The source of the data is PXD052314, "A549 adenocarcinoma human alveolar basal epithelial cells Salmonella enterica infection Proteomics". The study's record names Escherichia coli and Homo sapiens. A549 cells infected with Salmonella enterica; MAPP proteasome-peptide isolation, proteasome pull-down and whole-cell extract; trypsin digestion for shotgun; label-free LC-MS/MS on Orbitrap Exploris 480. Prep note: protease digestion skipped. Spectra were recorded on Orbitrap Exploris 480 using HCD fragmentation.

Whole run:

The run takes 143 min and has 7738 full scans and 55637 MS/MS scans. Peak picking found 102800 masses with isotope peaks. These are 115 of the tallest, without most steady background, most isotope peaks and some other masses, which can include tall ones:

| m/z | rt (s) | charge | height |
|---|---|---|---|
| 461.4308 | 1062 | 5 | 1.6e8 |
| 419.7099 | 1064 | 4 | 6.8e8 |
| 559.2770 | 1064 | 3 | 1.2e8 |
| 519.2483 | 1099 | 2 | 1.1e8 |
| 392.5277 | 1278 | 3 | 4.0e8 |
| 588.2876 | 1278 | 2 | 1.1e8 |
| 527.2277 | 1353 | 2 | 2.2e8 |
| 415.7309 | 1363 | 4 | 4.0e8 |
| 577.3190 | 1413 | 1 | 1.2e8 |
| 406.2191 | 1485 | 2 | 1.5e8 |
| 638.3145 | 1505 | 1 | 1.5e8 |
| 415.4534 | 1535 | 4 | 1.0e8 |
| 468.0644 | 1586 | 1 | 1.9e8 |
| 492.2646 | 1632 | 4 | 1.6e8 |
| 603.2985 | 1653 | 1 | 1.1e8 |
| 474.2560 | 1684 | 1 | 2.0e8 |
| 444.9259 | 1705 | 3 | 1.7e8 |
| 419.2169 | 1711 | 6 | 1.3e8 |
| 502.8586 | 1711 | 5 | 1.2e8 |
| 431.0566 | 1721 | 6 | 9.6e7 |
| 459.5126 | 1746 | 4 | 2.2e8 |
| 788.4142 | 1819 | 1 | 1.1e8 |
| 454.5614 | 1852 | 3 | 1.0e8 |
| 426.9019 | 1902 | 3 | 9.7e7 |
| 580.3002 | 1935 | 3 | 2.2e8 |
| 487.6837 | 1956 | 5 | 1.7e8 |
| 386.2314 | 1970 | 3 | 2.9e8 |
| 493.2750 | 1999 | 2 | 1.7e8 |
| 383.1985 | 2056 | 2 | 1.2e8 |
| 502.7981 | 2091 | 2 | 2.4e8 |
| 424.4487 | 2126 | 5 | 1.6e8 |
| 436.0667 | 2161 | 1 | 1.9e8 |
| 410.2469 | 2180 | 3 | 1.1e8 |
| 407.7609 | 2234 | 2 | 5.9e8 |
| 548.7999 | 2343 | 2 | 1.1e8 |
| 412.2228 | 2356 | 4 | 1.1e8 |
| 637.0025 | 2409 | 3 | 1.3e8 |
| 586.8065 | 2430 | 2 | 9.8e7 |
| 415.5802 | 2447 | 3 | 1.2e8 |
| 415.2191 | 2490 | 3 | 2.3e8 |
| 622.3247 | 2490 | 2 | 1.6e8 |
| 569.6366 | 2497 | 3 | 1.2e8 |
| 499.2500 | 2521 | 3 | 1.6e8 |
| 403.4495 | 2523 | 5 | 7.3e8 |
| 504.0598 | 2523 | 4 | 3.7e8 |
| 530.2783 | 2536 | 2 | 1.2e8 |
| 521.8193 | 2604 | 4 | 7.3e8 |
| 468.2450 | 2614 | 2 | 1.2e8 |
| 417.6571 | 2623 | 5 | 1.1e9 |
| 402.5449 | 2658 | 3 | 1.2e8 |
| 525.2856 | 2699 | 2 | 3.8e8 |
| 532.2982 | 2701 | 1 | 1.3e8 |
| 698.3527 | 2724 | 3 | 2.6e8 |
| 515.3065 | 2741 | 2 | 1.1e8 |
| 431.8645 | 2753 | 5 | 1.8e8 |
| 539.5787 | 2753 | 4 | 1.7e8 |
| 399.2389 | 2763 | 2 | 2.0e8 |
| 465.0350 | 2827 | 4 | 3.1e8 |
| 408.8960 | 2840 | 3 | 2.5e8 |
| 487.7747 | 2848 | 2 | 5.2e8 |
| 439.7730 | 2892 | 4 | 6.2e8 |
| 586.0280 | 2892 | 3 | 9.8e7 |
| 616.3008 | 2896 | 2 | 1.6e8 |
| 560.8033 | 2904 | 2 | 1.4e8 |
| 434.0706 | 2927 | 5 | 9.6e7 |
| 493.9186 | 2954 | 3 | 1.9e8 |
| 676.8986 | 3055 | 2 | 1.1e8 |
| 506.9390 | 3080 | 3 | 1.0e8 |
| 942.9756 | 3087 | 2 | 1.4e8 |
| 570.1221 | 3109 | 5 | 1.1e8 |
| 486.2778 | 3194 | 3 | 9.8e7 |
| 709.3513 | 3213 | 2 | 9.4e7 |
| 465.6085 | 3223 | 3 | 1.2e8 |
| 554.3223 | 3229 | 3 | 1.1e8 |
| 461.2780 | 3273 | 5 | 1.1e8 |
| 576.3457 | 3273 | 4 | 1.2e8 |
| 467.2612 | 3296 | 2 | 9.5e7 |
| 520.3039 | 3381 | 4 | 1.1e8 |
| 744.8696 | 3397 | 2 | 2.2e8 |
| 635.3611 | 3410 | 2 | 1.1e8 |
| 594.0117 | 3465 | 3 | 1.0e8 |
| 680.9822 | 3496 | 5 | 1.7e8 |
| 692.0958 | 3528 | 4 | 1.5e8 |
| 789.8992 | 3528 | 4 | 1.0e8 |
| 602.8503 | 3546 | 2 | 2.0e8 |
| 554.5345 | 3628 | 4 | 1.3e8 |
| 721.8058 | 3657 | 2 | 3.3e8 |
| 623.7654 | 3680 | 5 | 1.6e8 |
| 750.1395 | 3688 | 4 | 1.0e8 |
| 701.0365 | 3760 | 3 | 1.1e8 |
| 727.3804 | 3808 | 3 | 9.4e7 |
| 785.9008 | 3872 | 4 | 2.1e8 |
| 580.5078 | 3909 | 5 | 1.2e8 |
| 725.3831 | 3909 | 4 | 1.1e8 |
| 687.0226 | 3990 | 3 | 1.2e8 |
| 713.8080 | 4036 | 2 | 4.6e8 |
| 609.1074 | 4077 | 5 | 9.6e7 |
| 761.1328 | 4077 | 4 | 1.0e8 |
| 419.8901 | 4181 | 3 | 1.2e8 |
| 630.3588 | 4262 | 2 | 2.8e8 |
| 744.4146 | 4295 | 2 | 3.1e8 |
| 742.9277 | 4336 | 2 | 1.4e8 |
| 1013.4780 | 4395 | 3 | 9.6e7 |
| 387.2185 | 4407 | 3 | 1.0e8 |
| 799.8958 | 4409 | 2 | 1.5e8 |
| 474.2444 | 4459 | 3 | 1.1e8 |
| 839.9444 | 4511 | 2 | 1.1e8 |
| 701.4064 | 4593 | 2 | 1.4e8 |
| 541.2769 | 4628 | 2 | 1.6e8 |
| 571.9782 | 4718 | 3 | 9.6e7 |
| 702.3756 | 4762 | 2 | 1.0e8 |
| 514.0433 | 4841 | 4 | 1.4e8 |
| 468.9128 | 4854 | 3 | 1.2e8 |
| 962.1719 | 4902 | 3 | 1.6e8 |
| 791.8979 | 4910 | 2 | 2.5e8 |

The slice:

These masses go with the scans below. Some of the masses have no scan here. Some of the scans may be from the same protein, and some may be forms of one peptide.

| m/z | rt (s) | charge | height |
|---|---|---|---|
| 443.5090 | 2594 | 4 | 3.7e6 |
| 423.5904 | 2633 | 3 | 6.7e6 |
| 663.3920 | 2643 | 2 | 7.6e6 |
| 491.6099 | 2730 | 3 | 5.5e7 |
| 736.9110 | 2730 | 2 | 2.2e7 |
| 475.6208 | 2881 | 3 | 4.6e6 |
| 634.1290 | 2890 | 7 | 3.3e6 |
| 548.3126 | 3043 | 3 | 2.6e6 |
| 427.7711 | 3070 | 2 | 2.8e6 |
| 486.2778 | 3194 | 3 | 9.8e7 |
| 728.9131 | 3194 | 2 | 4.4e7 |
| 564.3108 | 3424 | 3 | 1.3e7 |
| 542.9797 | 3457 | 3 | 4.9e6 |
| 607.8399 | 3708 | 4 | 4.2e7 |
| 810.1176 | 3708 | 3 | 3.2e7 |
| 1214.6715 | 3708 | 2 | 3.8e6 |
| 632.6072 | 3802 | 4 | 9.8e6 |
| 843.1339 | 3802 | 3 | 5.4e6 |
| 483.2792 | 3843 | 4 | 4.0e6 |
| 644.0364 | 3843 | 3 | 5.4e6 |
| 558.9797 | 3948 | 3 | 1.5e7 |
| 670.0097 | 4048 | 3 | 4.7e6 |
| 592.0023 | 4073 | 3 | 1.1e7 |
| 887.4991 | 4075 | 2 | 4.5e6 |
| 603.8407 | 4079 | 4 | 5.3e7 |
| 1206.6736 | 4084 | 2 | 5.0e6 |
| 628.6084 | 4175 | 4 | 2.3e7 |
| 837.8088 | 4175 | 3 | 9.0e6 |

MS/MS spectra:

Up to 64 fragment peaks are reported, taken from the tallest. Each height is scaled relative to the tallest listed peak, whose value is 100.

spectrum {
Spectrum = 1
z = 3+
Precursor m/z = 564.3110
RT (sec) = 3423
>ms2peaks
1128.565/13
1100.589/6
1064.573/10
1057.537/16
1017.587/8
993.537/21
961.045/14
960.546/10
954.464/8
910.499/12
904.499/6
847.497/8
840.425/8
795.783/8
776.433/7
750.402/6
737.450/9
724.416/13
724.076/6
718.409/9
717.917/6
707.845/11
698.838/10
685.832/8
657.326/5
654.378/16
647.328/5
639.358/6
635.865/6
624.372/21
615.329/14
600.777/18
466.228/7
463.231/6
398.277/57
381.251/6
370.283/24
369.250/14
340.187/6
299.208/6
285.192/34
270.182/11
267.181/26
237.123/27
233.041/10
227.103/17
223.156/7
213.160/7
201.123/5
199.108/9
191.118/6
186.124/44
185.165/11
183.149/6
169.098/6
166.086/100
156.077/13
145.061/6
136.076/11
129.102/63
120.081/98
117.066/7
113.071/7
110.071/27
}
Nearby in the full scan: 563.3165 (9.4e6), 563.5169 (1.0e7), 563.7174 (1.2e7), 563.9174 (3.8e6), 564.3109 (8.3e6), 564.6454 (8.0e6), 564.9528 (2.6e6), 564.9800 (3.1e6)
Potential peptides:
  GKVIPELNGKLTGM(ox)AF (0.50)
  GKVLPELNGKLTGM(ox)AF (0.50)
Labelled peaks for the leading candidate:
| m/z | ion |
|---|---|
| 166.086 | y1 |
| 237.123 | y2 |
| 840.425 | y8 |
| 954.464 | y9 |
| 647.328 | y12^2 |
| 186.124 | b2 |
| 285.192 | b3 |
| 398.277 | b4 |
| 624.372 | b6 |
| 737.450 | b7 |
| 654.378 | b13^2 |
| 776.433 | y8-CH4SO |
| 615.329 | y12-CH4SO^2 |
| 169.098 | b2-NH3 |
| 267.181 | b3-H2O |
| 381.251 | b4-NH3 |
| 370.283 | a4 |
| 185.165 | int(VI-CO) |
| 199.108 | int(PE-CO) |
| 213.160 | int(VI) |
| 227.103 | int(PE) |
| 299.208 | int(GKL) |
| 340.187 | int(IPE) |
| 120.081 | Imm-F |

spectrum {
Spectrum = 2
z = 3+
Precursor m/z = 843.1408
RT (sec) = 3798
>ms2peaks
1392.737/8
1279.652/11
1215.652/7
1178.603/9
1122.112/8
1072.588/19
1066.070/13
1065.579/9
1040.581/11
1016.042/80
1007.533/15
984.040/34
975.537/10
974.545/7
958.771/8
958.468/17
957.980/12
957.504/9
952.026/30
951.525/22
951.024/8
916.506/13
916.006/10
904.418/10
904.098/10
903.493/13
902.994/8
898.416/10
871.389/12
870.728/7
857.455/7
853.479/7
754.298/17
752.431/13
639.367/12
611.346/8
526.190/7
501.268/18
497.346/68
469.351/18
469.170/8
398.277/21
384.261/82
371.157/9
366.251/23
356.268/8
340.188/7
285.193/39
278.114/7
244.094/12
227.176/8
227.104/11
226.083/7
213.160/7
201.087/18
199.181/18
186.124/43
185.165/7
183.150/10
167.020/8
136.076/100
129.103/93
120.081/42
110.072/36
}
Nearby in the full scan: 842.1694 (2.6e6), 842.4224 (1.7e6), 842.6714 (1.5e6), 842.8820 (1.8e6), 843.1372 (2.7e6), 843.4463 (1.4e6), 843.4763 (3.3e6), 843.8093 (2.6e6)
Potential peptides:
  VGKVIPELNGKLTGM(ox)AFRVPTANV (0.90)
Labelled peaks:
| m/z | ion |
|---|---|
| 501.268 | y5 |
| 974.545 | y9 |
| 1178.603 | y11 |
| 1279.652 | y12 |
| 1392.737 | y13 |
| 902.994 | y17^2 |
| 1016.042 | y19^2 |
| 1072.588 | y20^2 |
| 1122.112 | y21^2 |
| 285.193 | b3 |
| 384.261 | b4 |
| 497.346 | b5 |
| 1215.652 | y12-CH4SO |
| 984.040 | y19-CH4SO^2 |
| 1007.533 | y19-NH3^2 |
| 1040.581 | y20-CH4SO^2 |
| 366.251 | b4-H2O |
| 129.103 | a2 |
| 356.268 | a4 |
| 469.351 | a5 |
| 185.165 | int(VI-CO) |
| 186.124 | int(GK) |
| 213.160 | int(VI) |
| 227.104 | int(PE) |
| 340.188 | int(IPE) |
| 398.277 | int(GKVI) |
| 120.081 | Imm-F |
| 903.493 | y17^2+i |

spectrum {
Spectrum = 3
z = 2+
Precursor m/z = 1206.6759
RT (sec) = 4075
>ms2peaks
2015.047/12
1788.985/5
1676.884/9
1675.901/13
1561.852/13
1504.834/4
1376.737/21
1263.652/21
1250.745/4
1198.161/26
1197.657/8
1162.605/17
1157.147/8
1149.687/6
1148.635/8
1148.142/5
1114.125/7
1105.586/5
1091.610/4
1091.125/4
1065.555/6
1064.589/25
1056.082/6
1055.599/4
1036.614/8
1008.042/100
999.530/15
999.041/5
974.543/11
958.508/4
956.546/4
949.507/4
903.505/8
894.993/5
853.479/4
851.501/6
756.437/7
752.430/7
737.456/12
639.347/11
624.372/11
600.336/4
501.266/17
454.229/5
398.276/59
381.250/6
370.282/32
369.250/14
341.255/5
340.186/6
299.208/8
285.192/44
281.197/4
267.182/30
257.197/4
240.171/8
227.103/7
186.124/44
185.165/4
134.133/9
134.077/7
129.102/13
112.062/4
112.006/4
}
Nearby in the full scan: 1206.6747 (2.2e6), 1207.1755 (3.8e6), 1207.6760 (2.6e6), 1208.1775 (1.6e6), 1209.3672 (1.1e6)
Against scan 2, the neutral mass is about 115.06 Da lighter. Recurring here: that scan's y5 and y9. Moved by the same mass, divided by the ion's charge: scan 2's y21^2 to 1064.589 (y20^2 here).
Potential peptides:
  GKVIPELNGKLTGMAFRVPTANV (0.99)
Labelled peaks:
| m/z | ion |
|---|---|
| 501.266 | y5 |
| 600.336 | y6 |
| 756.437 | y7 |
| 903.505 | y8 |
| 974.543 | y9 |
| 1105.586 | y10 |
| 1162.605 | y11 |
| 1263.652 | y12 |
| 1376.737 | y13 |
| 1504.834 | y14 |
| 1561.852 | y15 |
| 1675.901 | y16 |
| 1788.985 | y17 |
| 894.993 | y17^2 |
| 1008.042 | y19^2 |
| 1064.589 | y20^2 |
| 1114.125 | y21^2 |
| 186.124 | b2 |
| 285.192 | b3 |
| 398.276 | b4 |
| 624.372 | b6 |
| 737.456 | b7 |
| 851.501 | b8 |
| 1036.614 | b10 |
| 1250.745 | b12 |
| 956.546 | b18^2 |
| 1055.599 | b20^2 |
| 1091.125 | b21^2 |
| 1148.142 | b22^2 |
| 999.041 | y19-H2O^2 |
| 999.530 | y19-NH3^2 |
| 267.182 | b3-H2O |
| 381.250 | b4-NH3 |
| 257.197 | a3 |
| 370.282 | a4 |
| 1198.161 | parent-NH3^2 |
| 227.103 | int(PE) |
| 299.208 | int(GKL) |
| 340.186 | int(IPE) |
| 341.255 | int(KVI) |
| 454.229 | int(PELN) |
| 639.347 | int(PELNGK) |
| 1148.635 | b22^2+i |

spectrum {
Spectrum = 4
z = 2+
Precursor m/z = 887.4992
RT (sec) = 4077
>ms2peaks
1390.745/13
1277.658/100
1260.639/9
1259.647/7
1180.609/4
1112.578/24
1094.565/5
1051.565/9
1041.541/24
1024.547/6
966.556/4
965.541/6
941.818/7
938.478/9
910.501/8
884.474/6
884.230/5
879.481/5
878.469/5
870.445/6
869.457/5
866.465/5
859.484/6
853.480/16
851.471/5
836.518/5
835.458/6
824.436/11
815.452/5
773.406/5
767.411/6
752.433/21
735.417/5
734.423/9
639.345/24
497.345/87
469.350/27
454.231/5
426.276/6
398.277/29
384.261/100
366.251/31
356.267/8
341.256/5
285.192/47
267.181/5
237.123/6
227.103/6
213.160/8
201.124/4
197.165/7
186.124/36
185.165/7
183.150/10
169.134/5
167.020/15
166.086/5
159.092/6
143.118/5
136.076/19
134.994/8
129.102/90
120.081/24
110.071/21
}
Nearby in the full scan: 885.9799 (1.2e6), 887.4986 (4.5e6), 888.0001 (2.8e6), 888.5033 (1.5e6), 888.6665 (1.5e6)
Potential peptides:
  VGKVIPELNGKLTGMAF (0.50)
  VGKVLPELNGKLTGMAF (0.50)
Labelled peaks for the leading candidate:
| m/z | ion |
|---|---|
| 166.086 | y1 |
| 237.123 | y2 |
| 767.411 | y7 |
| 824.436 | y8 |
| 938.478 | y9 |
| 1051.565 | y10 |
| 1180.609 | y11 |
| 1277.658 | y12 |
| 1390.745 | y13 |
| 285.192 | b3 |
| 384.261 | b4 |
| 497.345 | b5 |
| 836.518 | b8 |
| 1259.647 | y12-H2O |
| 1260.639 | y12-NH3 |
| 267.181 | b3-H2O |
| 366.251 | b4-H2O |
| 129.102 | a2 |
| 356.267 | a4 |
| 469.350 | a5 |
| 185.165 | int(VI-CO) |
| 186.124 | int(GK) |
| 213.160 | int(VI) |
| 227.103 | int(PE) |
| 341.256 | int(KVI) |
| 398.277 | int(GKVI) |
| 454.231 | int(PELN) |
| 639.345 | int(PELNGK) |
| 120.081 | Imm-F |

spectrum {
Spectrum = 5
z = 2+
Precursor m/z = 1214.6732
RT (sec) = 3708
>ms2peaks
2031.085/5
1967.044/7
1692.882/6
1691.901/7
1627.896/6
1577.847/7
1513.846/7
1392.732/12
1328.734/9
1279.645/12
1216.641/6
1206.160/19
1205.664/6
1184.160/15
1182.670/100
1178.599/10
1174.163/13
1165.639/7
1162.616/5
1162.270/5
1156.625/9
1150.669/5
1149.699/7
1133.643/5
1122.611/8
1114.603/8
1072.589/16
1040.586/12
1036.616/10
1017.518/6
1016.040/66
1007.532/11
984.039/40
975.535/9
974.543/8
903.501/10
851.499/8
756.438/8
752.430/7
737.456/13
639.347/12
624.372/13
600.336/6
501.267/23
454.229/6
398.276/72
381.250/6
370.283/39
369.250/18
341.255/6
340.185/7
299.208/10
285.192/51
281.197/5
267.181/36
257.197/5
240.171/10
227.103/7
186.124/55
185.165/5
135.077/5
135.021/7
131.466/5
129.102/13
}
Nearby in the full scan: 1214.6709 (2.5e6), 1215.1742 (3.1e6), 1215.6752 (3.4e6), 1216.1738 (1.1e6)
Relative to scan 3, this peptide measures about 15.99 Da heavier. Shared peaks include that scan's b7, b8, b10, y5, y6, y7, y8 and y9. Moved by the same mass: that scan's y11 to 1178.599, y12 to 1279.645, y13 to 1392.732, y15 to 1577.847, y16 to 1691.901.
Potential peptides:
  GKVIPELNGKLTGM(ox)AFRVPTANV (0.99)
Labelled peaks:
| m/z | ion |
|---|---|
| 501.267 | y5 |
| 600.336 | y6 |
| 756.438 | y7 |
| 903.501 | y8 |
| 974.543 | y9 |
| 1178.599 | y11 |
| 1279.645 | y12 |
| 1392.732 | y13 |
| 1577.847 | y15 |
| 1691.901 | y16 |
| 2031.085 | y19 |
| 1016.040 | y19^2 |
| 1072.589 | y20^2 |
| 186.124 | b2 |
| 285.192 | b3 |
| 398.276 | b4 |
| 624.372 | b6 |
| 737.456 | b7 |
| 851.499 | b8 |
| 1036.616 | b10 |
| 1149.699 | b11 |
| 1114.603 | y11-CH4SO |
| 1328.734 | y13-CH4SO |
| 1513.846 | y15-CH4SO |
| 1627.896 | y16-CH4SO |
| 984.039 | y19-CH4SO^2 |
| 1007.532 | y19-NH3^2 |
| 1040.586 | y20-CH4SO^2 |
| 267.181 | b3-H2O |
| 381.250 | b4-NH3 |
| 257.197 | a3 |
| 370.283 | a4 |
| 1182.670 | parent-CH4SO^2 |
| 1205.664 | parent-H2O^2 |
| 1206.160 | parent-NH3^2 |
| 227.103 | int(PE) |
| 299.208 | int(GKL) |
| 340.185 | int(IPE) |
| 341.255 | int(KVI) |
| 454.229 | int(PELN) |
| 639.347 | int(PELNGK) |

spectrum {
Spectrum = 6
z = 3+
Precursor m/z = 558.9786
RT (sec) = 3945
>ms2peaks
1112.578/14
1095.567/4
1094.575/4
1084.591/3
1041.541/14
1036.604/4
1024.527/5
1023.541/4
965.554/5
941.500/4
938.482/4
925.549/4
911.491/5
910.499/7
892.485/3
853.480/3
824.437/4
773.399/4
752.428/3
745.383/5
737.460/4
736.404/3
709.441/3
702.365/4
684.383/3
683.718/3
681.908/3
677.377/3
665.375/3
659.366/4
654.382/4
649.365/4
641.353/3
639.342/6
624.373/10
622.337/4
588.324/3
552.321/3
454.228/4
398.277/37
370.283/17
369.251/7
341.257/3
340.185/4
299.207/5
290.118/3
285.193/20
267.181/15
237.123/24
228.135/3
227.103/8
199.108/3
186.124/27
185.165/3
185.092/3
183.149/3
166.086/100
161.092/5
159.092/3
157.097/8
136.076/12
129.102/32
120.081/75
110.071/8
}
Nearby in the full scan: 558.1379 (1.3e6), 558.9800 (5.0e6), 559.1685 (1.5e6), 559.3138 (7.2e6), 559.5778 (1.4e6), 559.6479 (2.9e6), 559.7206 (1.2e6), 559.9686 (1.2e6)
Potential peptides:
  GKVIPELNGKLTGMAF (0.50)
  GKVLPELNGKLTGMAF (0.50)
Labelled peaks for the leading candidate:
| m/z | ion |
|---|---|
| 166.086 | y1 |
| 237.123 | y2 |
| 824.437 | y8 |
| 938.482 | y9 |
| 639.342 | y12^2 |
| 186.124 | b2 |
| 285.193 | b3 |
| 398.277 | b4 |
| 624.373 | b6 |
| 737.460 | b7 |
| 1036.604 | b10 |
| 654.382 | b13^2 |
| 736.404 | y14-H2O^2 |
| 267.181 | b3-H2O |
| 370.283 | a4 |
| 199.108 | int(PE-CO) |
| 227.103 | int(PE) |
| 228.135 | int(LN) |
| 290.118 | int(TGM) |
| 299.207 | int(GKL) |
| 340.185 | int(IPE) |
| 341.257 | int(KVI) |
| 454.228 | int(PELN) |
| 120.081 | Imm-F |

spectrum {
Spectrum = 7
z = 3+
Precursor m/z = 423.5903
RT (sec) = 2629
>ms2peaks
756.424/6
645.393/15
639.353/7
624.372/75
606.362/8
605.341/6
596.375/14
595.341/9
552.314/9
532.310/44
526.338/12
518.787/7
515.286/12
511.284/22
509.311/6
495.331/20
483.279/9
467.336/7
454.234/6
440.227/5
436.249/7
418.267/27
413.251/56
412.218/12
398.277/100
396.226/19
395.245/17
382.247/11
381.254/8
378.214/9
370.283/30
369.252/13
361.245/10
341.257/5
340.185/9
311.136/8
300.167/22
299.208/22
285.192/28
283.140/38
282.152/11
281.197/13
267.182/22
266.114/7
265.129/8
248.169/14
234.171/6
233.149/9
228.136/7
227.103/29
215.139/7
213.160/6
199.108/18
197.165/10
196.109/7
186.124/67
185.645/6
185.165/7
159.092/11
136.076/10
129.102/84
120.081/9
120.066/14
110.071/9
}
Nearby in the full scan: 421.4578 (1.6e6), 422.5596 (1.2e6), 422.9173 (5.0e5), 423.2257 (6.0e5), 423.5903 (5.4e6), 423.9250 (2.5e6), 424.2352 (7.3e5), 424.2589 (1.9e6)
Potential peptides:
  GKVIPELNGKLT (0.50)
  GKVLPELNGKLT (0.50)
Labelled peaks for the leading candidate:
| m/z | ion |
|---|---|
| 120.066 | y1 |
| 233.149 | y2 |
| 361.245 | y3 |
| 418.267 | y4 |
| 532.310 | y5 |
| 645.393 | y6 |
| 436.249 | y8^2 |
| 186.124 | b2 |
| 285.192 | b3 |
| 398.277 | b4 |
| 495.331 | b5 |
| 248.169 | b5^2 |
| 624.372 | b6 |
| 215.139 | y2-H2O |
| 515.286 | y5-NH3 |
| 756.424 | y7-H2O |
| 267.182 | b3-H2O |
| 381.254 | b4-NH3 |
| 370.283 | a4 |
| 467.336 | a5 |
| 596.375 | a6 |
| 185.165 | int(VI-CO) |
| 199.108 | int(PE-CO) |
| 213.160 | int(VI) |
| 227.103 | int(PE) |
| 228.136 | int(LN) |
| 299.208 | int(GKL) |
| 300.167 | int(NGK) |
| 340.185 | int(IPE) |
| 341.257 | int(KVI) |
| 413.251 | int(LNGK) |

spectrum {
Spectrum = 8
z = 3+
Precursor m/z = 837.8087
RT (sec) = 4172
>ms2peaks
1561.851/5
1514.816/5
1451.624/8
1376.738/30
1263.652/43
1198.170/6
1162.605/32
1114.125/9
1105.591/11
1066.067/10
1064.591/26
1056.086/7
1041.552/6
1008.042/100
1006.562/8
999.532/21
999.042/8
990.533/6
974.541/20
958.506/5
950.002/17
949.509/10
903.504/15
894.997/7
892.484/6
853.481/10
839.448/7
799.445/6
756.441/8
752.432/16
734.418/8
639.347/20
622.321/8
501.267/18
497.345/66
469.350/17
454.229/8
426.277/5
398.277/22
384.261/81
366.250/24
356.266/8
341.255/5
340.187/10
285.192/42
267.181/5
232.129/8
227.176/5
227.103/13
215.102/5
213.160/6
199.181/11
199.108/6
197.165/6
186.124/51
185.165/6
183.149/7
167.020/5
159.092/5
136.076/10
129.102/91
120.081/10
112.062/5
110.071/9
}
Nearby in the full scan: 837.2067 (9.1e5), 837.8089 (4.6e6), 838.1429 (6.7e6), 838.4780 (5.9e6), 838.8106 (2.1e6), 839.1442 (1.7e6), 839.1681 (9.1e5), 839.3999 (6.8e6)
Against scan 2, the neutral mass is about 16.00 Da lighter. Recurring here: scan 2's b3, b4, b5, y5 and y9. Moved by the same mass, divided by the ion's charge: that scan's y11 to 1162.605, y12 to 1263.652, y13 to 1376.738, y17^2 to 894.997, y19^2 to 1008.042.
Potential peptides:
  VGKVIPELNGKLTGMAFRVPTANV (0.99)
Labelled peaks:
| m/z | ion |
|---|---|
| 232.129 | y2 |
| 501.267 | y5 |
| 756.441 | y7 |
| 903.504 | y8 |
| 974.541 | y9 |
| 1105.591 | y10 |
| 1162.605 | y11 |
| 1263.652 | y12 |
| 1376.738 | y13 |
| 1561.851 | y15 |
| 894.997 | y17^2 |
| 1008.042 | y19^2 |
| 1064.591 | y20^2 |
| 1114.125 | y21^2 |
| 285.192 | b3 |
| 384.261 | b4 |
| 497.345 | b5 |
| 215.102 | y2-NH3 |
| 999.042 | y19-H2O^2 |
| 999.532 | y19-NH3^2 |
| 1198.170 | y23-NH3^2 |
| 267.181 | b3-H2O |
| 366.250 | b4-H2O |
| 129.102 | a2 |
| 356.266 | a4 |
| 469.350 | a5 |
| 185.165 | int(VI-CO) |
| 186.124 | int(GK) |
| 199.108 | int(PT) |
| 213.160 | int(VI) |
| 227.103 | int(PE) |
| 340.187 | int(IPE) |
| 341.255 | int(KVI) |
| 398.277 | int(GKVI) |
| 454.229 | int(PELN) |
| 639.347 | int(PELNGK) |
| 120.081 | Imm-F |

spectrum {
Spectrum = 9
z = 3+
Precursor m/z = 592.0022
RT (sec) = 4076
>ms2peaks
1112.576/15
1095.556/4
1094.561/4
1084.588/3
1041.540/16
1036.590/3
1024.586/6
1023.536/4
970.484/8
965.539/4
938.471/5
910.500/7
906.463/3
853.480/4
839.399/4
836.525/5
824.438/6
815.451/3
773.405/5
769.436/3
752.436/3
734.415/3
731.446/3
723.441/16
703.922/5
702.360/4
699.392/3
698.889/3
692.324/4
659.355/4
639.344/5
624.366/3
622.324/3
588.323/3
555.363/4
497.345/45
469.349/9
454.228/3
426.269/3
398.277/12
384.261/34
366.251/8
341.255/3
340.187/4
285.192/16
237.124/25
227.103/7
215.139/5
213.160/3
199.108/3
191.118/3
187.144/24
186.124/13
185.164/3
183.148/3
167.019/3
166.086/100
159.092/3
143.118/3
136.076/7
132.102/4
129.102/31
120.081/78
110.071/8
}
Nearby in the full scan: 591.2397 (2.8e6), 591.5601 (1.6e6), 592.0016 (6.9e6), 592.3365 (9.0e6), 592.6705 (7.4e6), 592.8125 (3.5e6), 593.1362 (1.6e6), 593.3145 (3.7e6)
Potential peptides:
  VGKVIPELNGKLTGMAF (0.50)
  VGKVLPELNGKLTGMAF (0.50)
Labelled peaks for the leading candidate:
| m/z | ion |
|---|---|
| 166.086 | y1 |
| 237.124 | y2 |
| 824.438 | y8 |
| 938.471 | y9 |
| 285.192 | b3 |
| 384.261 | b4 |
| 497.345 | b5 |
| 723.441 | b7 |
| 836.525 | b8 |
| 703.922 | b14^2 |
| 769.436 | b15^2 |
| 366.251 | b4-H2O |
| 129.102 | a2 |
| 469.349 | a5 |
| 185.164 | int(VI-CO) |
| 186.124 | int(GK) |
| 187.144 | int(LT-CO) |
| 199.108 | int(PE-CO) |
| 213.160 | int(VI) |
| 215.139 | int(LT) |
| 227.103 | int(PE) |
| 340.187 | int(IPE) |
| 341.255 | int(KVI) |
| 398.277 | int(GKVI) |
| 454.228 | int(PELN) |
| 639.344 | int(PELNGK) |
| 120.081 | Imm-F |

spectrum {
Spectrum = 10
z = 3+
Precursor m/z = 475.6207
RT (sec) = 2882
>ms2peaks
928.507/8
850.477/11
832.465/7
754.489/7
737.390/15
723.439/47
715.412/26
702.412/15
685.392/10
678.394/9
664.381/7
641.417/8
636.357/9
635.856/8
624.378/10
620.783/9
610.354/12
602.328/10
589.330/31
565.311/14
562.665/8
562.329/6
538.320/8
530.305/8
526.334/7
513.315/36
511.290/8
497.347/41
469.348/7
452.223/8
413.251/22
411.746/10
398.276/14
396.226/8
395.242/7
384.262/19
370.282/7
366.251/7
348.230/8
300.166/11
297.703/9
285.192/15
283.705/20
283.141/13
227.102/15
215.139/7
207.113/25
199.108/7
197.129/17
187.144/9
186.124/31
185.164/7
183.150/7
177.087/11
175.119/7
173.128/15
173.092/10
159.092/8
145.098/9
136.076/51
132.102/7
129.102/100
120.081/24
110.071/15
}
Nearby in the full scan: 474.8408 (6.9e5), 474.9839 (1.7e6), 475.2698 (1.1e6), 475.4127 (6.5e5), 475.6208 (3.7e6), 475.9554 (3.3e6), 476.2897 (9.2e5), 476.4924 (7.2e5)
Potential peptides:
  VGKVIPELNGKLTG (0.50)
  VGKVLPELNGKLTG (0.50)
Labelled peaks for the leading candidate:
| m/z | ion |
|---|---|
| 177.087 | y2 |
| 589.330 | y6 |
| 702.412 | y7 |
| 928.507 | y9 |
| 285.192 | b3 |
| 384.262 | b4 |
| 497.347 | b5 |
| 297.703 | b6^2 |
| 723.439 | b7 |
| 685.392 | y7-NH3 |
| 562.329 | y11-NH3^2 |
| 366.251 | b4-H2O |
| 129.102 | a2 |
| 469.348 | a5 |
| 300.166 | int(NGK) |
| 398.276 | int(GKVI) |
| 413.251 | int(LNGK) |

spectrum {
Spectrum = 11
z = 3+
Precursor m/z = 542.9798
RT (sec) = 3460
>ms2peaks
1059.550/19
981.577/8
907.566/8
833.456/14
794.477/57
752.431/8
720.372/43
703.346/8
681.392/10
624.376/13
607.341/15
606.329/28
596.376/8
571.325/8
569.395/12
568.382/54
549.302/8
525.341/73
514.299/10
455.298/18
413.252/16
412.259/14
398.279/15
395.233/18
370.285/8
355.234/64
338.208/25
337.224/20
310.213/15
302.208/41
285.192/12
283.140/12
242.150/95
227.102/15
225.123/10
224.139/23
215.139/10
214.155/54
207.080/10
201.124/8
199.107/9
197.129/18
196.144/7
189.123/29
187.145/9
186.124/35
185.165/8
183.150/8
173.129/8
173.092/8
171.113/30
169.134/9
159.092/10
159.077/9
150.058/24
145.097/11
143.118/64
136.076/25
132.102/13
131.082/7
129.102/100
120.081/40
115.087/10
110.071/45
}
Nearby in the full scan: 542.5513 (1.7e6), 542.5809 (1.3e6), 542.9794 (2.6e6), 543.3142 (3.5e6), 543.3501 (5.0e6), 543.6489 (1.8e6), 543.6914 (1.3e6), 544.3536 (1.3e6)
Potential peptides:
  AVGKVIPELNGKLTGM (0.50)
  AVGKVLPELNGKLTGM (0.50)
Labelled peaks for the leading candidate:
| m/z | ion |
|---|---|
| 150.058 | y1 |
| 207.080 | y2 |
| 549.302 | y5 |
| 606.329 | y6 |
| 720.372 | y7 |
| 833.456 | y8 |
| 1059.550 | y10 |
| 171.113 | b2 |
| 455.298 | b5 |
| 568.382 | b6 |
| 794.477 | b8 |
| 907.566 | b9 |
| 703.346 | y7-NH3 |
| 143.118 | a2 |
| 285.192 | int(VGK) |
| 310.213 | int(VIP) |
| 398.279 | int(GKVI) |
| 413.252 | int(LNGK) |

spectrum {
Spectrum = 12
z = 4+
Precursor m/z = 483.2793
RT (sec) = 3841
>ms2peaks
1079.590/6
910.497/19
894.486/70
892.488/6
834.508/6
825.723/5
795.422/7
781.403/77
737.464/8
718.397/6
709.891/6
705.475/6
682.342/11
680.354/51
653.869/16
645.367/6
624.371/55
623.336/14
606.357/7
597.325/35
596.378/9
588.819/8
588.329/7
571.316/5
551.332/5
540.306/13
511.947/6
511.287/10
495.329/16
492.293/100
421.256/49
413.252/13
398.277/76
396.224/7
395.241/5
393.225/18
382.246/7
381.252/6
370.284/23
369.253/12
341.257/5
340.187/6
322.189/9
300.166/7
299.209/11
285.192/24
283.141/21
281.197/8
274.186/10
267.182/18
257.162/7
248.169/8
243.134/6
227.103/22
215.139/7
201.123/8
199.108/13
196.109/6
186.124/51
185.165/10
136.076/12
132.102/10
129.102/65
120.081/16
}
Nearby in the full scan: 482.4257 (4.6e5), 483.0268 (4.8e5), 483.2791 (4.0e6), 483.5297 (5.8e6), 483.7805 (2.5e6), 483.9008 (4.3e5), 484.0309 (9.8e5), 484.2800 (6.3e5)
Potential peptides:
  GKVIPELNGKLTGMAFRV (0.50)
  GKVLPELNGKLTGMAFRV (0.50)
Labelled peaks for the leading candidate:
| m/z | ion |
|---|---|
| 274.186 | y2 |
| 421.256 | y3 |
| 492.293 | y4 |
| 623.336 | y5 |
| 680.354 | y6 |
| 781.403 | y7 |
| 894.486 | y8 |
| 540.306 | y10^2 |
| 597.325 | y11^2 |
| 653.869 | y12^2 |
| 718.397 | y13^2 |
| 186.124 | b2 |
| 285.192 | b3 |
| 398.277 | b4 |
| 495.329 | b5 |
| 248.169 | b5^2 |
| 624.371 | b6 |
| 257.162 | y2-NH3 |
| 588.819 | y11-NH3^2 |
| 267.182 | b3-H2O |
| 381.252 | b4-NH3 |
| 606.357 | b6-H2O |
| 370.284 | a4 |
| 596.378 | a6 |
| 199.108 | int(PE-CO) |
| 215.139 | int(LT) |
| 227.103 | int(PE) |
| 243.134 | int(EL) |
| 299.209 | int(GKL) |
| 300.166 | int(NGK) |
| 340.187 | int(IPE) |
| 341.257 | int(KVI) |
| 413.252 | int(LNGK) |
| 120.081 | Imm-F |

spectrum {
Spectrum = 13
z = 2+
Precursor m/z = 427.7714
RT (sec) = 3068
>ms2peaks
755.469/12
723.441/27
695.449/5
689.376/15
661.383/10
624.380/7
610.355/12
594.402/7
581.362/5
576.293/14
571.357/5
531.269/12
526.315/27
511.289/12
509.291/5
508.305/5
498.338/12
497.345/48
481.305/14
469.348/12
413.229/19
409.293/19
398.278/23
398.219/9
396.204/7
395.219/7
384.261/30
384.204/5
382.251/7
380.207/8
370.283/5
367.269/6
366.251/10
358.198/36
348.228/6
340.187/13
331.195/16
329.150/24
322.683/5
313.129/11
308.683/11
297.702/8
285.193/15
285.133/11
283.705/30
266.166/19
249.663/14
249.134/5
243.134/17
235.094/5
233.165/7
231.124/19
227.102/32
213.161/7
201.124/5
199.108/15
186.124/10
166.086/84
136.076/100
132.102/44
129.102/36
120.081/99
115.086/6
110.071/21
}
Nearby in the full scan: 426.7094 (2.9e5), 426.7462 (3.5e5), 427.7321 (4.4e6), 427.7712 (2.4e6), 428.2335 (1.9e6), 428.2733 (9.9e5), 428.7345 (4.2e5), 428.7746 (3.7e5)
Potential peptides:
  VGKVIPEL (0.50)
  VGKVLPEL (0.50)
Labelled peaks for the leading candidate:
| m/z | ion |
|---|---|
| 132.102 | y1 |
| 358.198 | y3 |
| 755.469 | y7 |
| 285.193 | b3 |
| 384.261 | b4 |
| 497.345 | b5 |
| 594.402 | b6 |
| 297.702 | b6^2 |
| 723.441 | b7 |
| 243.134 | y2-H2O |
| 340.187 | y3-H2O |
| 366.251 | b4-H2O |
| 129.102 | a2 |
| 469.348 | a5 |
| 695.449 | a7 |
| 398.278 | int(GKVI) |

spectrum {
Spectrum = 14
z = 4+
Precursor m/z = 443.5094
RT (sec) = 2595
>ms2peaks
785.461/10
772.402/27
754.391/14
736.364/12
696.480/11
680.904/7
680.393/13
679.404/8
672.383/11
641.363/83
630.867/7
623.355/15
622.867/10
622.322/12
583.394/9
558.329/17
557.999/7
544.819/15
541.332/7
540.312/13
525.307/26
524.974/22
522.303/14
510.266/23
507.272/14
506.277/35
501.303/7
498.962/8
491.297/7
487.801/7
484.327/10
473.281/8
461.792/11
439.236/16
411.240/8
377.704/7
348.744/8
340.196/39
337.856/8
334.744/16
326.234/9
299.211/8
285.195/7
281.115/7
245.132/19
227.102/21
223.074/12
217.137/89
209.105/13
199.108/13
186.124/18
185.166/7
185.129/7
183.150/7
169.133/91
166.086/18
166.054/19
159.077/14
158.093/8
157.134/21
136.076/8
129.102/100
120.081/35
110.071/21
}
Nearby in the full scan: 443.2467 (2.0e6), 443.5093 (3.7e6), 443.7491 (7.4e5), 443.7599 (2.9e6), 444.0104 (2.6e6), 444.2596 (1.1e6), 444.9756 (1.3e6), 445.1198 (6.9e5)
Potential peptides:
  KAVGKVIPELNGKLTGM(ox) (0.45)
  KAVGKVLPELNGKLTGM(ox) (0.45)
Labelled peaks for the leading candidate:
| m/z | ion |
|---|---|
| 166.054 | y1 |
| 223.074 | y2 |
| 622.322 | y6 |
| 736.364 | y7 |
| 299.211 | b3 |
| 484.327 | b5 |
| 583.394 | b6 |
| 696.480 | b7 |
| 348.744 | b7^2 |
| 461.792 | b9^2 |
| 159.077 | y2-CH4SO |
| 501.303 | y5-CH4SO |
| 558.329 | y6-CH4SO |

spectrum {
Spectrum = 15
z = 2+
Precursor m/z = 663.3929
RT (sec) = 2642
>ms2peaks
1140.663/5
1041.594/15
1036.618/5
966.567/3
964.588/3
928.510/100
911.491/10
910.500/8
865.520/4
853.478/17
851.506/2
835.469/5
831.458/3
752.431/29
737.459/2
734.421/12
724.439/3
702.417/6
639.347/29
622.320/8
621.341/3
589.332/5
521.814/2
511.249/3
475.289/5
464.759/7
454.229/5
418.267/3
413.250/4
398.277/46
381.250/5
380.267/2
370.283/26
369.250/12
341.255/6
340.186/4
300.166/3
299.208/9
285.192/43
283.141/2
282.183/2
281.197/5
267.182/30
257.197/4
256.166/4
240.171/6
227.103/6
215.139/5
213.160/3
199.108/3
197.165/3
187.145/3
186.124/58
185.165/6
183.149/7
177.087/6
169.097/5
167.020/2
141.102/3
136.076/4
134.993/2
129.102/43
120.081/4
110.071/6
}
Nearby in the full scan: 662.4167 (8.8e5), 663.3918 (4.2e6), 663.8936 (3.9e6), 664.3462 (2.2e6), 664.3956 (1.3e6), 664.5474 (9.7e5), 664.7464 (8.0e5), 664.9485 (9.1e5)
Potential peptides:
  GKVIPELNGKLTG (0.50)
  GKVLPELNGKLTG (0.50)
Labelled peaks for the leading candidate:
| m/z | ion |
|---|---|
| 177.087 | y2 |
| 418.267 | y4 |
| 475.289 | y5 |
| 589.332 | y6 |
| 702.417 | y7 |
| 831.458 | y8 |
| 928.510 | y9 |
| 464.759 | y9^2 |
| 1041.594 | y10 |
| 1140.663 | y11 |
| 186.124 | b2 |
| 285.192 | b3 |
| 398.277 | b4 |
| 737.459 | b7 |
| 851.506 | b8 |
| 1036.618 | b10 |
| 910.500 | y9-H2O |
| 911.491 | y9-NH3 |
| 169.097 | b2-NH3 |
| 267.182 | b3-H2O |
| 380.267 | b4-H2O |
| 381.250 | b4-NH3 |
| 257.197 | a3 |
| 370.283 | a4 |
| 185.165 | int(VI-CO) |
| 187.145 | int(LT-CO) |
| 199.108 | int(PE-CO) |
| 213.160 | int(VI) |
| 215.139 | int(LT) |
| 227.103 | int(PE) |
| 299.208 | int(GKL) |
| 300.166 | int(NGK) |
| 340.186 | int(IPE) |
| 341.255 | int(KVI) |
| 413.250 | int(LNGK) |
| 454.229 | int(PELN) |
| 511.249 | int(PELNG) |
| 639.347 | int(PELNGK) |

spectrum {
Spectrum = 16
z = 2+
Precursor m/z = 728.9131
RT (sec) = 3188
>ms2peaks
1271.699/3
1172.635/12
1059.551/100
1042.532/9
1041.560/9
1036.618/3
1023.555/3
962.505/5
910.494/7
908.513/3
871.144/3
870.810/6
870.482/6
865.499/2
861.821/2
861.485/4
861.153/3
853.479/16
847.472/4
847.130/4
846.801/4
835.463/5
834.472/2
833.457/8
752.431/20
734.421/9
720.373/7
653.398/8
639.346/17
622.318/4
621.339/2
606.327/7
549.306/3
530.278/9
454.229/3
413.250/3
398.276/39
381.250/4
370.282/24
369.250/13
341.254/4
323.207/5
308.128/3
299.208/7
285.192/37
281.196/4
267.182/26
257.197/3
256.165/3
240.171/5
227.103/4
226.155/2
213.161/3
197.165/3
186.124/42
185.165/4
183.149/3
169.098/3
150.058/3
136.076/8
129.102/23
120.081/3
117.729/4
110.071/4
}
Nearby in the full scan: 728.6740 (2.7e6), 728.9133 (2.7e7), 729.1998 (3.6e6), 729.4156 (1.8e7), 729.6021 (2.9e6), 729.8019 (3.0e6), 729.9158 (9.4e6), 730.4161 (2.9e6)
Potential peptides:
  GKVIPELNGKLTGM (0.50)
  GKVLPELNGKLTGM (0.50)
Labelled peaks for the leading candidate:
| m/z | ion |
|---|---|
| 150.058 | y1 |
| 308.128 | y3 |
| 549.306 | y5 |
| 606.327 | y6 |
| 720.373 | y7 |
| 833.457 | y8 |
| 962.505 | y9 |
| 1059.551 | y10 |
| 530.278 | y10^2 |
| 1172.635 | y11 |
| 1271.699 | y12 |
| 186.124 | b2 |
| 285.192 | b3 |
| 398.276 | b4 |
| 908.513 | b9 |
| 1036.618 | b10 |
| 1042.532 | y10-NH3 |
| 169.098 | b2-NH3 |
| 267.182 | b3-H2O |
| 381.250 | b4-NH3 |
| 834.472 | b8-NH3 |
| 257.197 | a3 |
| 370.282 | a4 |
| 185.165 | int(VI-CO) |
| 213.161 | int(VI) |
| 227.103 | int(PE) |
| 299.208 | int(GKL) |
| 341.254 | int(KVI) |
| 413.250 | int(LNGK) |
| 454.229 | int(PELN) |
| 639.346 | int(PELNGK) |

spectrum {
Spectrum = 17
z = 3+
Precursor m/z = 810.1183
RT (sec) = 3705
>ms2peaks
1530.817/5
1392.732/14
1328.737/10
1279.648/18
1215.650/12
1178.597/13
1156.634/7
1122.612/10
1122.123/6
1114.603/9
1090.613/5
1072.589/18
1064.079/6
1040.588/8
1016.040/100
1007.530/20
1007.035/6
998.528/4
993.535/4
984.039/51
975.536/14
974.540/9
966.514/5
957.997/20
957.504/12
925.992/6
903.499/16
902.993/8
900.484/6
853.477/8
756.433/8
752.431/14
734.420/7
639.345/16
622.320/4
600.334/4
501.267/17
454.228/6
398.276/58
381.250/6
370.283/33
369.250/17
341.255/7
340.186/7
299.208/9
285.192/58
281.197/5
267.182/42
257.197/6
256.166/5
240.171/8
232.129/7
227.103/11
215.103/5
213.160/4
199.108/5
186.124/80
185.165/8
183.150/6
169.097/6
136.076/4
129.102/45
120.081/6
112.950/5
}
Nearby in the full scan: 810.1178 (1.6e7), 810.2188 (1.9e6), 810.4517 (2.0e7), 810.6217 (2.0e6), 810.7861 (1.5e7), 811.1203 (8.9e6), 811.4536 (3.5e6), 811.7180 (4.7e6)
Same neutral mass as scan 5, in a different charge state and at about the same time. The peaks in common include that scan's y7, y8, y9, y11, y12, y13, y19^2 and y20^2.
Potential peptides:
  GKVIPELNGKLTGM(ox)AFRVPTANV (0.99)
Labelled peaks:
| m/z | ion |
|---|---|
| 232.129 | y2 |
| 501.267 | y5 |
| 600.334 | y6 |
| 756.433 | y7 |
| 903.499 | y8 |
| 974.540 | y9 |
| 1178.597 | y11 |
| 1279.648 | y12 |
| 1392.732 | y13 |
| 902.993 | y17^2 |
| 1016.040 | y19^2 |
| 1072.589 | y20^2 |
| 1122.123 | y21^2 |
| 186.124 | b2 |
| 285.192 | b3 |
| 398.276 | b4 |
| 215.103 | y2-NH3 |
| 1114.603 | y11-CH4SO |
| 1215.650 | y12-CH4SO |
| 1328.737 | y13-CH4SO |
| 984.039 | y19-CH4SO^2 |
| 1007.035 | y19-H2O^2 |
| 1007.530 | y19-NH3^2 |
| 1040.588 | y20-CH4SO^2 |
| 1064.079 | y20-NH3^2 |
| 169.097 | b2-NH3 |
| 267.182 | b3-H2O |
| 381.250 | b4-NH3 |
| 257.197 | a3 |
| 370.283 | a4 |
| 185.165 | int(VI-CO) |
| 199.108 | int(PT) |
| 213.160 | int(VI) |
| 227.103 | int(PE) |
| 299.208 | int(GKL) |
| 340.186 | int(IPE) |
| 341.255 | int(KVI) |
| 454.228 | int(PELN) |
| 639.345 | int(PELNGK) |
| 120.081 | Imm-F |

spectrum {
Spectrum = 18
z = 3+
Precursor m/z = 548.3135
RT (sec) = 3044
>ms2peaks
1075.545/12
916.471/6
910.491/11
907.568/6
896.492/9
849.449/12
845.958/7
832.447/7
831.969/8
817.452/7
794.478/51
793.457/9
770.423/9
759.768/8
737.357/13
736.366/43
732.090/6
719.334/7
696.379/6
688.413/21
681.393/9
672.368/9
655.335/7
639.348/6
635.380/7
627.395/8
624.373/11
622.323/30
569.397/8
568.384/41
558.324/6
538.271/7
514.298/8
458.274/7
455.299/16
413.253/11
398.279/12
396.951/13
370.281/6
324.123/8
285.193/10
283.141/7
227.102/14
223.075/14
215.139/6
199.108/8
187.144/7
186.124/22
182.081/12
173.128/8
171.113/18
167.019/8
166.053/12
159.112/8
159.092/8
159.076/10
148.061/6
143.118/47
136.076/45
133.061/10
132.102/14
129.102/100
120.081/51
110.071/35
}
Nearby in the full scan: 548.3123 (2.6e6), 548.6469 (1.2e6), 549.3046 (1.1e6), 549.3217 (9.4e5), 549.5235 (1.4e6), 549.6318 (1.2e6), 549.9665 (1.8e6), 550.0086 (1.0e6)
Potential peptides:
  AVGKVIPELNGKLTGM(ox) (0.50)
  AVGKVLPELNGKLTGM(ox) (0.50)
Labelled peaks for the leading candidate:
| m/z | ion |
|---|---|
| 166.053 | y1 |
| 223.075 | y2 |
| 324.123 | y3 |
| 622.323 | y6 |
| 736.366 | y7 |
| 849.449 | y8 |
| 1075.545 | y10 |
| 538.271 | y10^2 |
| 171.113 | b2 |
| 455.299 | b5 |
| 568.384 | b6 |
| 794.478 | b8 |
| 907.568 | b9 |
| 159.076 | y2-CH4SO |
| 558.324 | y6-CH4SO |
| 672.368 | y7-CH4SO |
| 719.334 | y7-NH3 |
| 143.118 | a2 |
| 285.193 | int(VGK) |
| 398.279 | int(GKVI) |
| 413.253 | int(LNGK) |
| 639.348 | int(PELNGK) |

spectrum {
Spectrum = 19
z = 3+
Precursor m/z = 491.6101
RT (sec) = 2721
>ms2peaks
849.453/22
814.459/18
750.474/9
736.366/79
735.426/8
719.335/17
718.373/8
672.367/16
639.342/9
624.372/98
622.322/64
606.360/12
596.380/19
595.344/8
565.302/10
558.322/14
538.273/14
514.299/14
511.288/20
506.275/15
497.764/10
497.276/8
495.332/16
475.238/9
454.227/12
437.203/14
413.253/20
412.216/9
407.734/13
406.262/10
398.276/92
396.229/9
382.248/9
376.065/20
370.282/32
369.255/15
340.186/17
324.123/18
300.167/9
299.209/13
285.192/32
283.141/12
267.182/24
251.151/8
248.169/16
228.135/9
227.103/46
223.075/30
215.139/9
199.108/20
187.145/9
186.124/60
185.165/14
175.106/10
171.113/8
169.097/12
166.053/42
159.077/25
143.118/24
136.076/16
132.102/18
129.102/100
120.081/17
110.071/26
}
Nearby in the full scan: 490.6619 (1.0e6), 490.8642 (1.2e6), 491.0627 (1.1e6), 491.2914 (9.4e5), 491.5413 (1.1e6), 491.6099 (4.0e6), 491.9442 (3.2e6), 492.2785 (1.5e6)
Potential peptides:
  GKVIPELNGKLTGM(ox) (0.50)
  GKVLPELNGKLTGM(ox) (0.50)
Labelled peaks for the leading candidate:
| m/z | ion |
|---|---|
| 166.053 | y1 |
| 223.075 | y2 |
| 324.123 | y3 |
| 437.203 | y4 |
| 565.302 | y5 |
| 622.322 | y6 |
| 736.366 | y7 |
| 849.453 | y8 |
| 538.273 | y10^2 |
| 186.124 | b2 |
| 285.192 | b3 |
| 398.276 | b4 |
| 495.332 | b5 |
| 248.169 | b5^2 |
| 624.372 | b6 |
| 159.077 | y2-CH4SO |
| 558.322 | y6-CH4SO |
| 672.367 | y7-CH4SO |
| 719.335 | y7-NH3 |
| 506.275 | y10-CH4SO^2 |
| 169.097 | b2-NH3 |
| 267.182 | b3-H2O |
| 606.360 | b6-H2O |
| 370.282 | a4 |
| 596.380 | a6 |
| 187.145 | int(LT-CO) |
| 199.108 | int(PE-CO) |
| 215.139 | int(LT) |
| 227.103 | int(PE) |
| 228.135 | int(LN) |
| 299.209 | int(GKL) |
| 300.167 | int(NGK) |
| 340.186 | int(IPE) |
| 413.253 | int(LNGK) |
| 454.227 | int(PELN) |

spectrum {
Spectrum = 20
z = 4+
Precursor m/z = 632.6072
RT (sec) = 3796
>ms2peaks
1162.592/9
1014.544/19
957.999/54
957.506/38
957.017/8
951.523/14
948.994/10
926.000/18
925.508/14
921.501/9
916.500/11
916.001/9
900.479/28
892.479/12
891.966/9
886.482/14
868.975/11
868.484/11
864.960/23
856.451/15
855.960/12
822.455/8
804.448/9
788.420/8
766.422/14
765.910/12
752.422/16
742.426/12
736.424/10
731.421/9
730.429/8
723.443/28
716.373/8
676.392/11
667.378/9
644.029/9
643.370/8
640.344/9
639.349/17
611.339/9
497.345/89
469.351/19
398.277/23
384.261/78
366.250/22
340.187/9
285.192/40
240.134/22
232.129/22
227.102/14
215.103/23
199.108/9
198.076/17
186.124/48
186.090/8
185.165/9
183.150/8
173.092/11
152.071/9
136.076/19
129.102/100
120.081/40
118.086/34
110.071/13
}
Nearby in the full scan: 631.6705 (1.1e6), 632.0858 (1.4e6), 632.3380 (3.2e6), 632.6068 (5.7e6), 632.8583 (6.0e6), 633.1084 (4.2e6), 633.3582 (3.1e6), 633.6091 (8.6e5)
The same neutral mass as scan 2, at another charge and at about the same time. The peaks in common include scan 2's b3, b4 and b5.
Potential peptides:
  VGKVIPELNGKLTGM(ox)AFRVPTANV (0.90)
Labelled peaks:
| m/z | ion |
|---|---|
| 118.086 | y1 |
| 232.129 | y2 |
| 285.192 | b3 |
| 384.261 | b4 |
| 497.345 | b5 |
| 723.443 | b7 |
| 886.482 | b17^2 |
| 643.370 | b18^3 |
| 676.392 | b19^3 |
| 742.426 | b21^3 |
| 215.103 | y2-NH3 |
| 957.506 | y9-NH3 |
| 366.250 | b4-H2O |
| 804.448 | b16-NH3^2 |
| 129.102 | a2 |
| 469.351 | a5 |
| 173.092 | int(TA) |
| 186.124 | int(GK) |
| 199.108 | int(PT) |
| 227.102 | int(PE) |
| 340.187 | int(IPE) |
| 398.277 | int(GKVI) |
| 639.349 | int(PELNGK) |
| 120.081 | Imm-F |

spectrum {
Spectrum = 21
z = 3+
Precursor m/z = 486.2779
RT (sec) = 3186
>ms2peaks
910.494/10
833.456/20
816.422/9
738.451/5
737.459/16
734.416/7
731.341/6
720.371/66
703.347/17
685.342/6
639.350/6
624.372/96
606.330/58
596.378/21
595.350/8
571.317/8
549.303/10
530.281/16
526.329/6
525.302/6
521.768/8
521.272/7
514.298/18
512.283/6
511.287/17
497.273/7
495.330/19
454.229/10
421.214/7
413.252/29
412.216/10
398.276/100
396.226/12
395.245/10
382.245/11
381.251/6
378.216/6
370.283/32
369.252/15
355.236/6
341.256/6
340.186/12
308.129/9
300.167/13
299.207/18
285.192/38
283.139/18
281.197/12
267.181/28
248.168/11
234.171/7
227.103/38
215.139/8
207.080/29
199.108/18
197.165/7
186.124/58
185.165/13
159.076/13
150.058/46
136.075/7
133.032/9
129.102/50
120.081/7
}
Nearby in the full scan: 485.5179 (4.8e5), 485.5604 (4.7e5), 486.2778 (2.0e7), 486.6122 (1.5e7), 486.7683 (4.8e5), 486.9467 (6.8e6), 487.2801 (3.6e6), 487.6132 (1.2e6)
Potential peptides:
  GKVIPELNGKLTGM (0.50)
  GKVLPELNGKLTGM (0.50)
Labelled peaks for the leading candidate:
| m/z | ion |
|---|---|
| 150.058 | y1 |
| 207.080 | y2 |
| 308.129 | y3 |
| 421.214 | y4 |
| 549.303 | y5 |
| 606.330 | y6 |
| 720.371 | y7 |
| 833.456 | y8 |
| 530.281 | y10^2 |
| 186.124 | b2 |
| 285.192 | b3 |
| 398.276 | b4 |
| 495.330 | b5 |
| 248.168 | b5^2 |
| 624.372 | b6 |
| 737.459 | b7 |
| 703.347 | y7-NH3 |
| 816.422 | y8-NH3 |
| 521.272 | y10-H2O^2 |
| 521.768 | y10-NH3^2 |
| 267.181 | b3-H2O |
| 381.251 | b4-NH3 |
| 370.283 | a4 |
| 596.378 | a6 |
| 159.076 | int(TG) |
| 199.108 | int(PE-CO) |
| 215.139 | int(LT) |
| 227.103 | int(PE) |
| 299.207 | int(GKL) |
| 300.167 | int(NGK) |
| 340.186 | int(IPE) |
| 341.256 | int(KVI) |
| 413.252 | int(LNGK) |
| 454.229 | int(PELN) |
| 639.350 | int(PELNGK) |

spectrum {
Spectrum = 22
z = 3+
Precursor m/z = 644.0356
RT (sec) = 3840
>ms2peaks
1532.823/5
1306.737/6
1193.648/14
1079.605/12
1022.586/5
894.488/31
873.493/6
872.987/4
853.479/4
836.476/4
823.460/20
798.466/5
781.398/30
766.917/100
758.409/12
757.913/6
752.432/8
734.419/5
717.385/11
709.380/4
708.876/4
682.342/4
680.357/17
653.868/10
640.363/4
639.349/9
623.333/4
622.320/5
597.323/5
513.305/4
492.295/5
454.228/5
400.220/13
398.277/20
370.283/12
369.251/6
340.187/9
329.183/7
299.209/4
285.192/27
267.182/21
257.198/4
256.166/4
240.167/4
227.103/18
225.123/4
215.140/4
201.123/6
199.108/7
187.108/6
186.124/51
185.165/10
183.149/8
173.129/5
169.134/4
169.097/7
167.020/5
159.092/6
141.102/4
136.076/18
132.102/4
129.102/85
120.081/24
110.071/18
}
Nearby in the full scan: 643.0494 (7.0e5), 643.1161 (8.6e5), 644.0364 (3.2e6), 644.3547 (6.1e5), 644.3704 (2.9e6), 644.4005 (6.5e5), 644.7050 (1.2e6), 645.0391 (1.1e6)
Potential peptides:
  GKVIPELNGKLTGMAFRV (0.50)
  GKVLPELNGKLTGMAFRV (0.50)
Labelled peaks for the leading candidate:
| m/z | ion |
|---|---|
| 492.295 | y4 |
| 623.333 | y5 |
| 680.357 | y6 |
| 781.398 | y7 |
| 894.488 | y8 |
| 1022.586 | y9 |
| 1079.605 | y10 |
| 1193.648 | y11 |
| 597.323 | y11^2 |
| 1306.737 | y12 |
| 653.868 | y12^2 |
| 1532.823 | y14 |
| 766.917 | y14^2 |
| 823.460 | y15^2 |
| 872.987 | y16^2 |
| 186.124 | b2 |
| 285.192 | b3 |
| 398.277 | b4 |
| 709.380 | y13-H2O^2 |
| 757.913 | y14-H2O^2 |
| 758.409 | y14-NH3^2 |
| 169.097 | b2-NH3 |
| 267.182 | b3-H2O |
| 257.198 | a3 |
| 370.283 | a4 |
| 199.108 | int(PE-CO) |
| 215.140 | int(LT) |
| 227.103 | int(PE) |
| 299.209 | int(GKL) |
| 340.187 | int(IPE) |
| 454.228 | int(PELN) |
| 639.349 | int(PELNGK) |
| 120.081 | Imm-F |
| 873.493 | y16^2+i |

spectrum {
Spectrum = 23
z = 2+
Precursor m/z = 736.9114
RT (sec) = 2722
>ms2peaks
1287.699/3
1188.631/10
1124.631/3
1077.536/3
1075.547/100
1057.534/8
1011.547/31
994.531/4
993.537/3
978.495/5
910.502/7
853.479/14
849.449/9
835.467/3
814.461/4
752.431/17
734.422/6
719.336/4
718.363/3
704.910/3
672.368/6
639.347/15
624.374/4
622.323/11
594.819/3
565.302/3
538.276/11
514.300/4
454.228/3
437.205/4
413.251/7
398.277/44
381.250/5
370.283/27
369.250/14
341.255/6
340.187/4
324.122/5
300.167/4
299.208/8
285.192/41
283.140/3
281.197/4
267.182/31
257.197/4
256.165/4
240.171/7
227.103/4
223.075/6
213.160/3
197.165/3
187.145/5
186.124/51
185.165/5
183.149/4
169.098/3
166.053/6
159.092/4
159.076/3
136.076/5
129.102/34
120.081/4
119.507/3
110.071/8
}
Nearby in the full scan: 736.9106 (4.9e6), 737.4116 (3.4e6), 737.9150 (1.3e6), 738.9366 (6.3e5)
Potential peptides:
  GKVIPELNGKLTGM(ox) (0.50)
  GKVLPELNGKLTGM(ox) (0.50)
Labelled peaks for the leading candidate:
| m/z | ion |
|---|---|
| 166.053 | y1 |
| 223.075 | y2 |
| 324.122 | y3 |
| 437.205 | y4 |
| 565.302 | y5 |
| 622.323 | y6 |
| 849.449 | y8 |
| 978.495 | y9 |
| 1075.547 | y10 |
| 538.276 | y10^2 |
| 1188.631 | y11 |
| 594.819 | y11^2 |
| 1287.699 | y12 |
| 186.124 | b2 |
| 285.192 | b3 |
| 398.277 | b4 |
| 624.374 | b6 |
| 159.076 | y2-CH4SO |
| 672.368 | y7-CH4SO |
| 718.363 | y7-H2O |
| 719.336 | y7-NH3 |
| 1011.547 | y10-CH4SO |
| 1057.534 | y10-H2O |
| 1124.631 | y11-CH4SO |
| 169.098 | b2-NH3 |
| 267.182 | b3-H2O |
| 381.250 | b4-NH3 |
| 257.197 | a3 |
| 370.283 | a4 |
| 704.910 | parent-CH4SO^2 |
| 185.165 | int(VI-CO) |
| 213.160 | int(VI) |
| 227.103 | int(PE) |
| 299.208 | int(GKL) |
| 300.167 | int(NGK) |
| 340.187 | int(IPE) |
| 341.255 | int(KVI) |
| 413.251 | int(LNGK) |
| 454.228 | int(PELN) |
| 639.347 | int(PELNGK) |

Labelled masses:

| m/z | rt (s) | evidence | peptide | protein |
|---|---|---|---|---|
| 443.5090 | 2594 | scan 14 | KAVGKVIPELNGKLTGM(ox) (I or L uncertain) | GAPDH (or a close relative) |
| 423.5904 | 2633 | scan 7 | GKVIPELNGKLT (I or L uncertain) | GAPDH (or a close relative) |
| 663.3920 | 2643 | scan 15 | GKVIPELNGKLTG (I or L uncertain) | GAPDH (or a close relative) |
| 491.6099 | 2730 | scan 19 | GKVIPELNGKLTGM(ox) (I or L uncertain) | GAPDH (or a close relative) |
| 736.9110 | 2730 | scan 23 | GKVIPELNGKLTGM(ox) (I or L uncertain) | GAPDH (or a close relative) |
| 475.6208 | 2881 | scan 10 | VGKVIPELNGKLTG (I or L uncertain) | GAPDH (or a close relative) |
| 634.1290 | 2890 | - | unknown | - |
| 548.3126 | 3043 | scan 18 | AVGKVIPELNGKLTGM(ox) (I or L uncertain) | GAPDH (or a close relative) |
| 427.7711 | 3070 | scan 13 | VGKVIPEL (I or L uncertain) | GAPDH (or a close relative) |
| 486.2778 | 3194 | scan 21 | GKVIPELNGKLTGM (I or L uncertain) | GAPDH (or a close relative) |
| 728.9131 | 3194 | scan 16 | GKVIPELNGKLTGM (I or L uncertain) | GAPDH (or a close relative) |
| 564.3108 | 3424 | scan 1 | GKVIPELNGKLTGM(ox)AF (I or L uncertain) | GAPDH (or a close relative) |
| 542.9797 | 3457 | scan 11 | AVGKVIPELNGKLTGM (I or L uncertain) | GAPDH (or a close relative) |
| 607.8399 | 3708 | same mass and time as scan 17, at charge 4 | GKVIPELNGKLTGM(ox)AFRVPTANV | GAPDH |
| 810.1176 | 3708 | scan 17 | GKVIPELNGKLTGM(ox)AFRVPTANV | GAPDH |
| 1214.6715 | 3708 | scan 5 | GKVIPELNGKLTGM(ox)AFRVPTANV | GAPDH |
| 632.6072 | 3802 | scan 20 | VGKVIPELNGKLTGM(ox)AFRVPTANV | GAPDH |
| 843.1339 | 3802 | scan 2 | VGKVIPELNGKLTGM(ox)AFRVPTANV | GAPDH |
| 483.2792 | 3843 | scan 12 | GKVIPELNGKLTGMAFRV (I or L uncertain) | GAPDH (or a close relative) |
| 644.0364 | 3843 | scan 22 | GKVIPELNGKLTGMAFRV (I or L uncertain) | GAPDH (or a close relative) |
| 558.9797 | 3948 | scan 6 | GKVIPELNGKLTGMAF (I or L uncertain) | GAPDH (or a close relative) |
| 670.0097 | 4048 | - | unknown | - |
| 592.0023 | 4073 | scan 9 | VGKVIPELNGKLTGMAF (I or L uncertain) | GAPDH (or a close relative) |
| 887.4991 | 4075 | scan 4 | VGKVIPELNGKLTGMAF (I or L uncertain) | GAPDH (or a close relative) |
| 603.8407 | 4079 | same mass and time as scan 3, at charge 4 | GKVIPELNGKLTGMAFRVPTANV | GAPDH |
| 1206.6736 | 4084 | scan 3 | GKVIPELNGKLTGMAFRVPTANV | GAPDH |
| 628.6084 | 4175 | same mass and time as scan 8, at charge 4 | VGKVIPELNGKLTGMAFRVPTANV | GAPDH |
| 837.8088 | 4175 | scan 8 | VGKVIPELNGKLTGMAFRVPTANV | GAPDH |

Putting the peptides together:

- Scans 1, 2, 3, 4, 5, 6, 7, 8, 9, 10, 11, 12, 13, 14, 15, 16, 17, 18, 19, 20, 21, 22 and 23: 12 peptides of Glyceraldehyde-3-phosphate dehydrogenase (GAPDH, P04406). These scans cover residues 215-240 of its 335 residues. 10 of the peptides could also come from a close relative.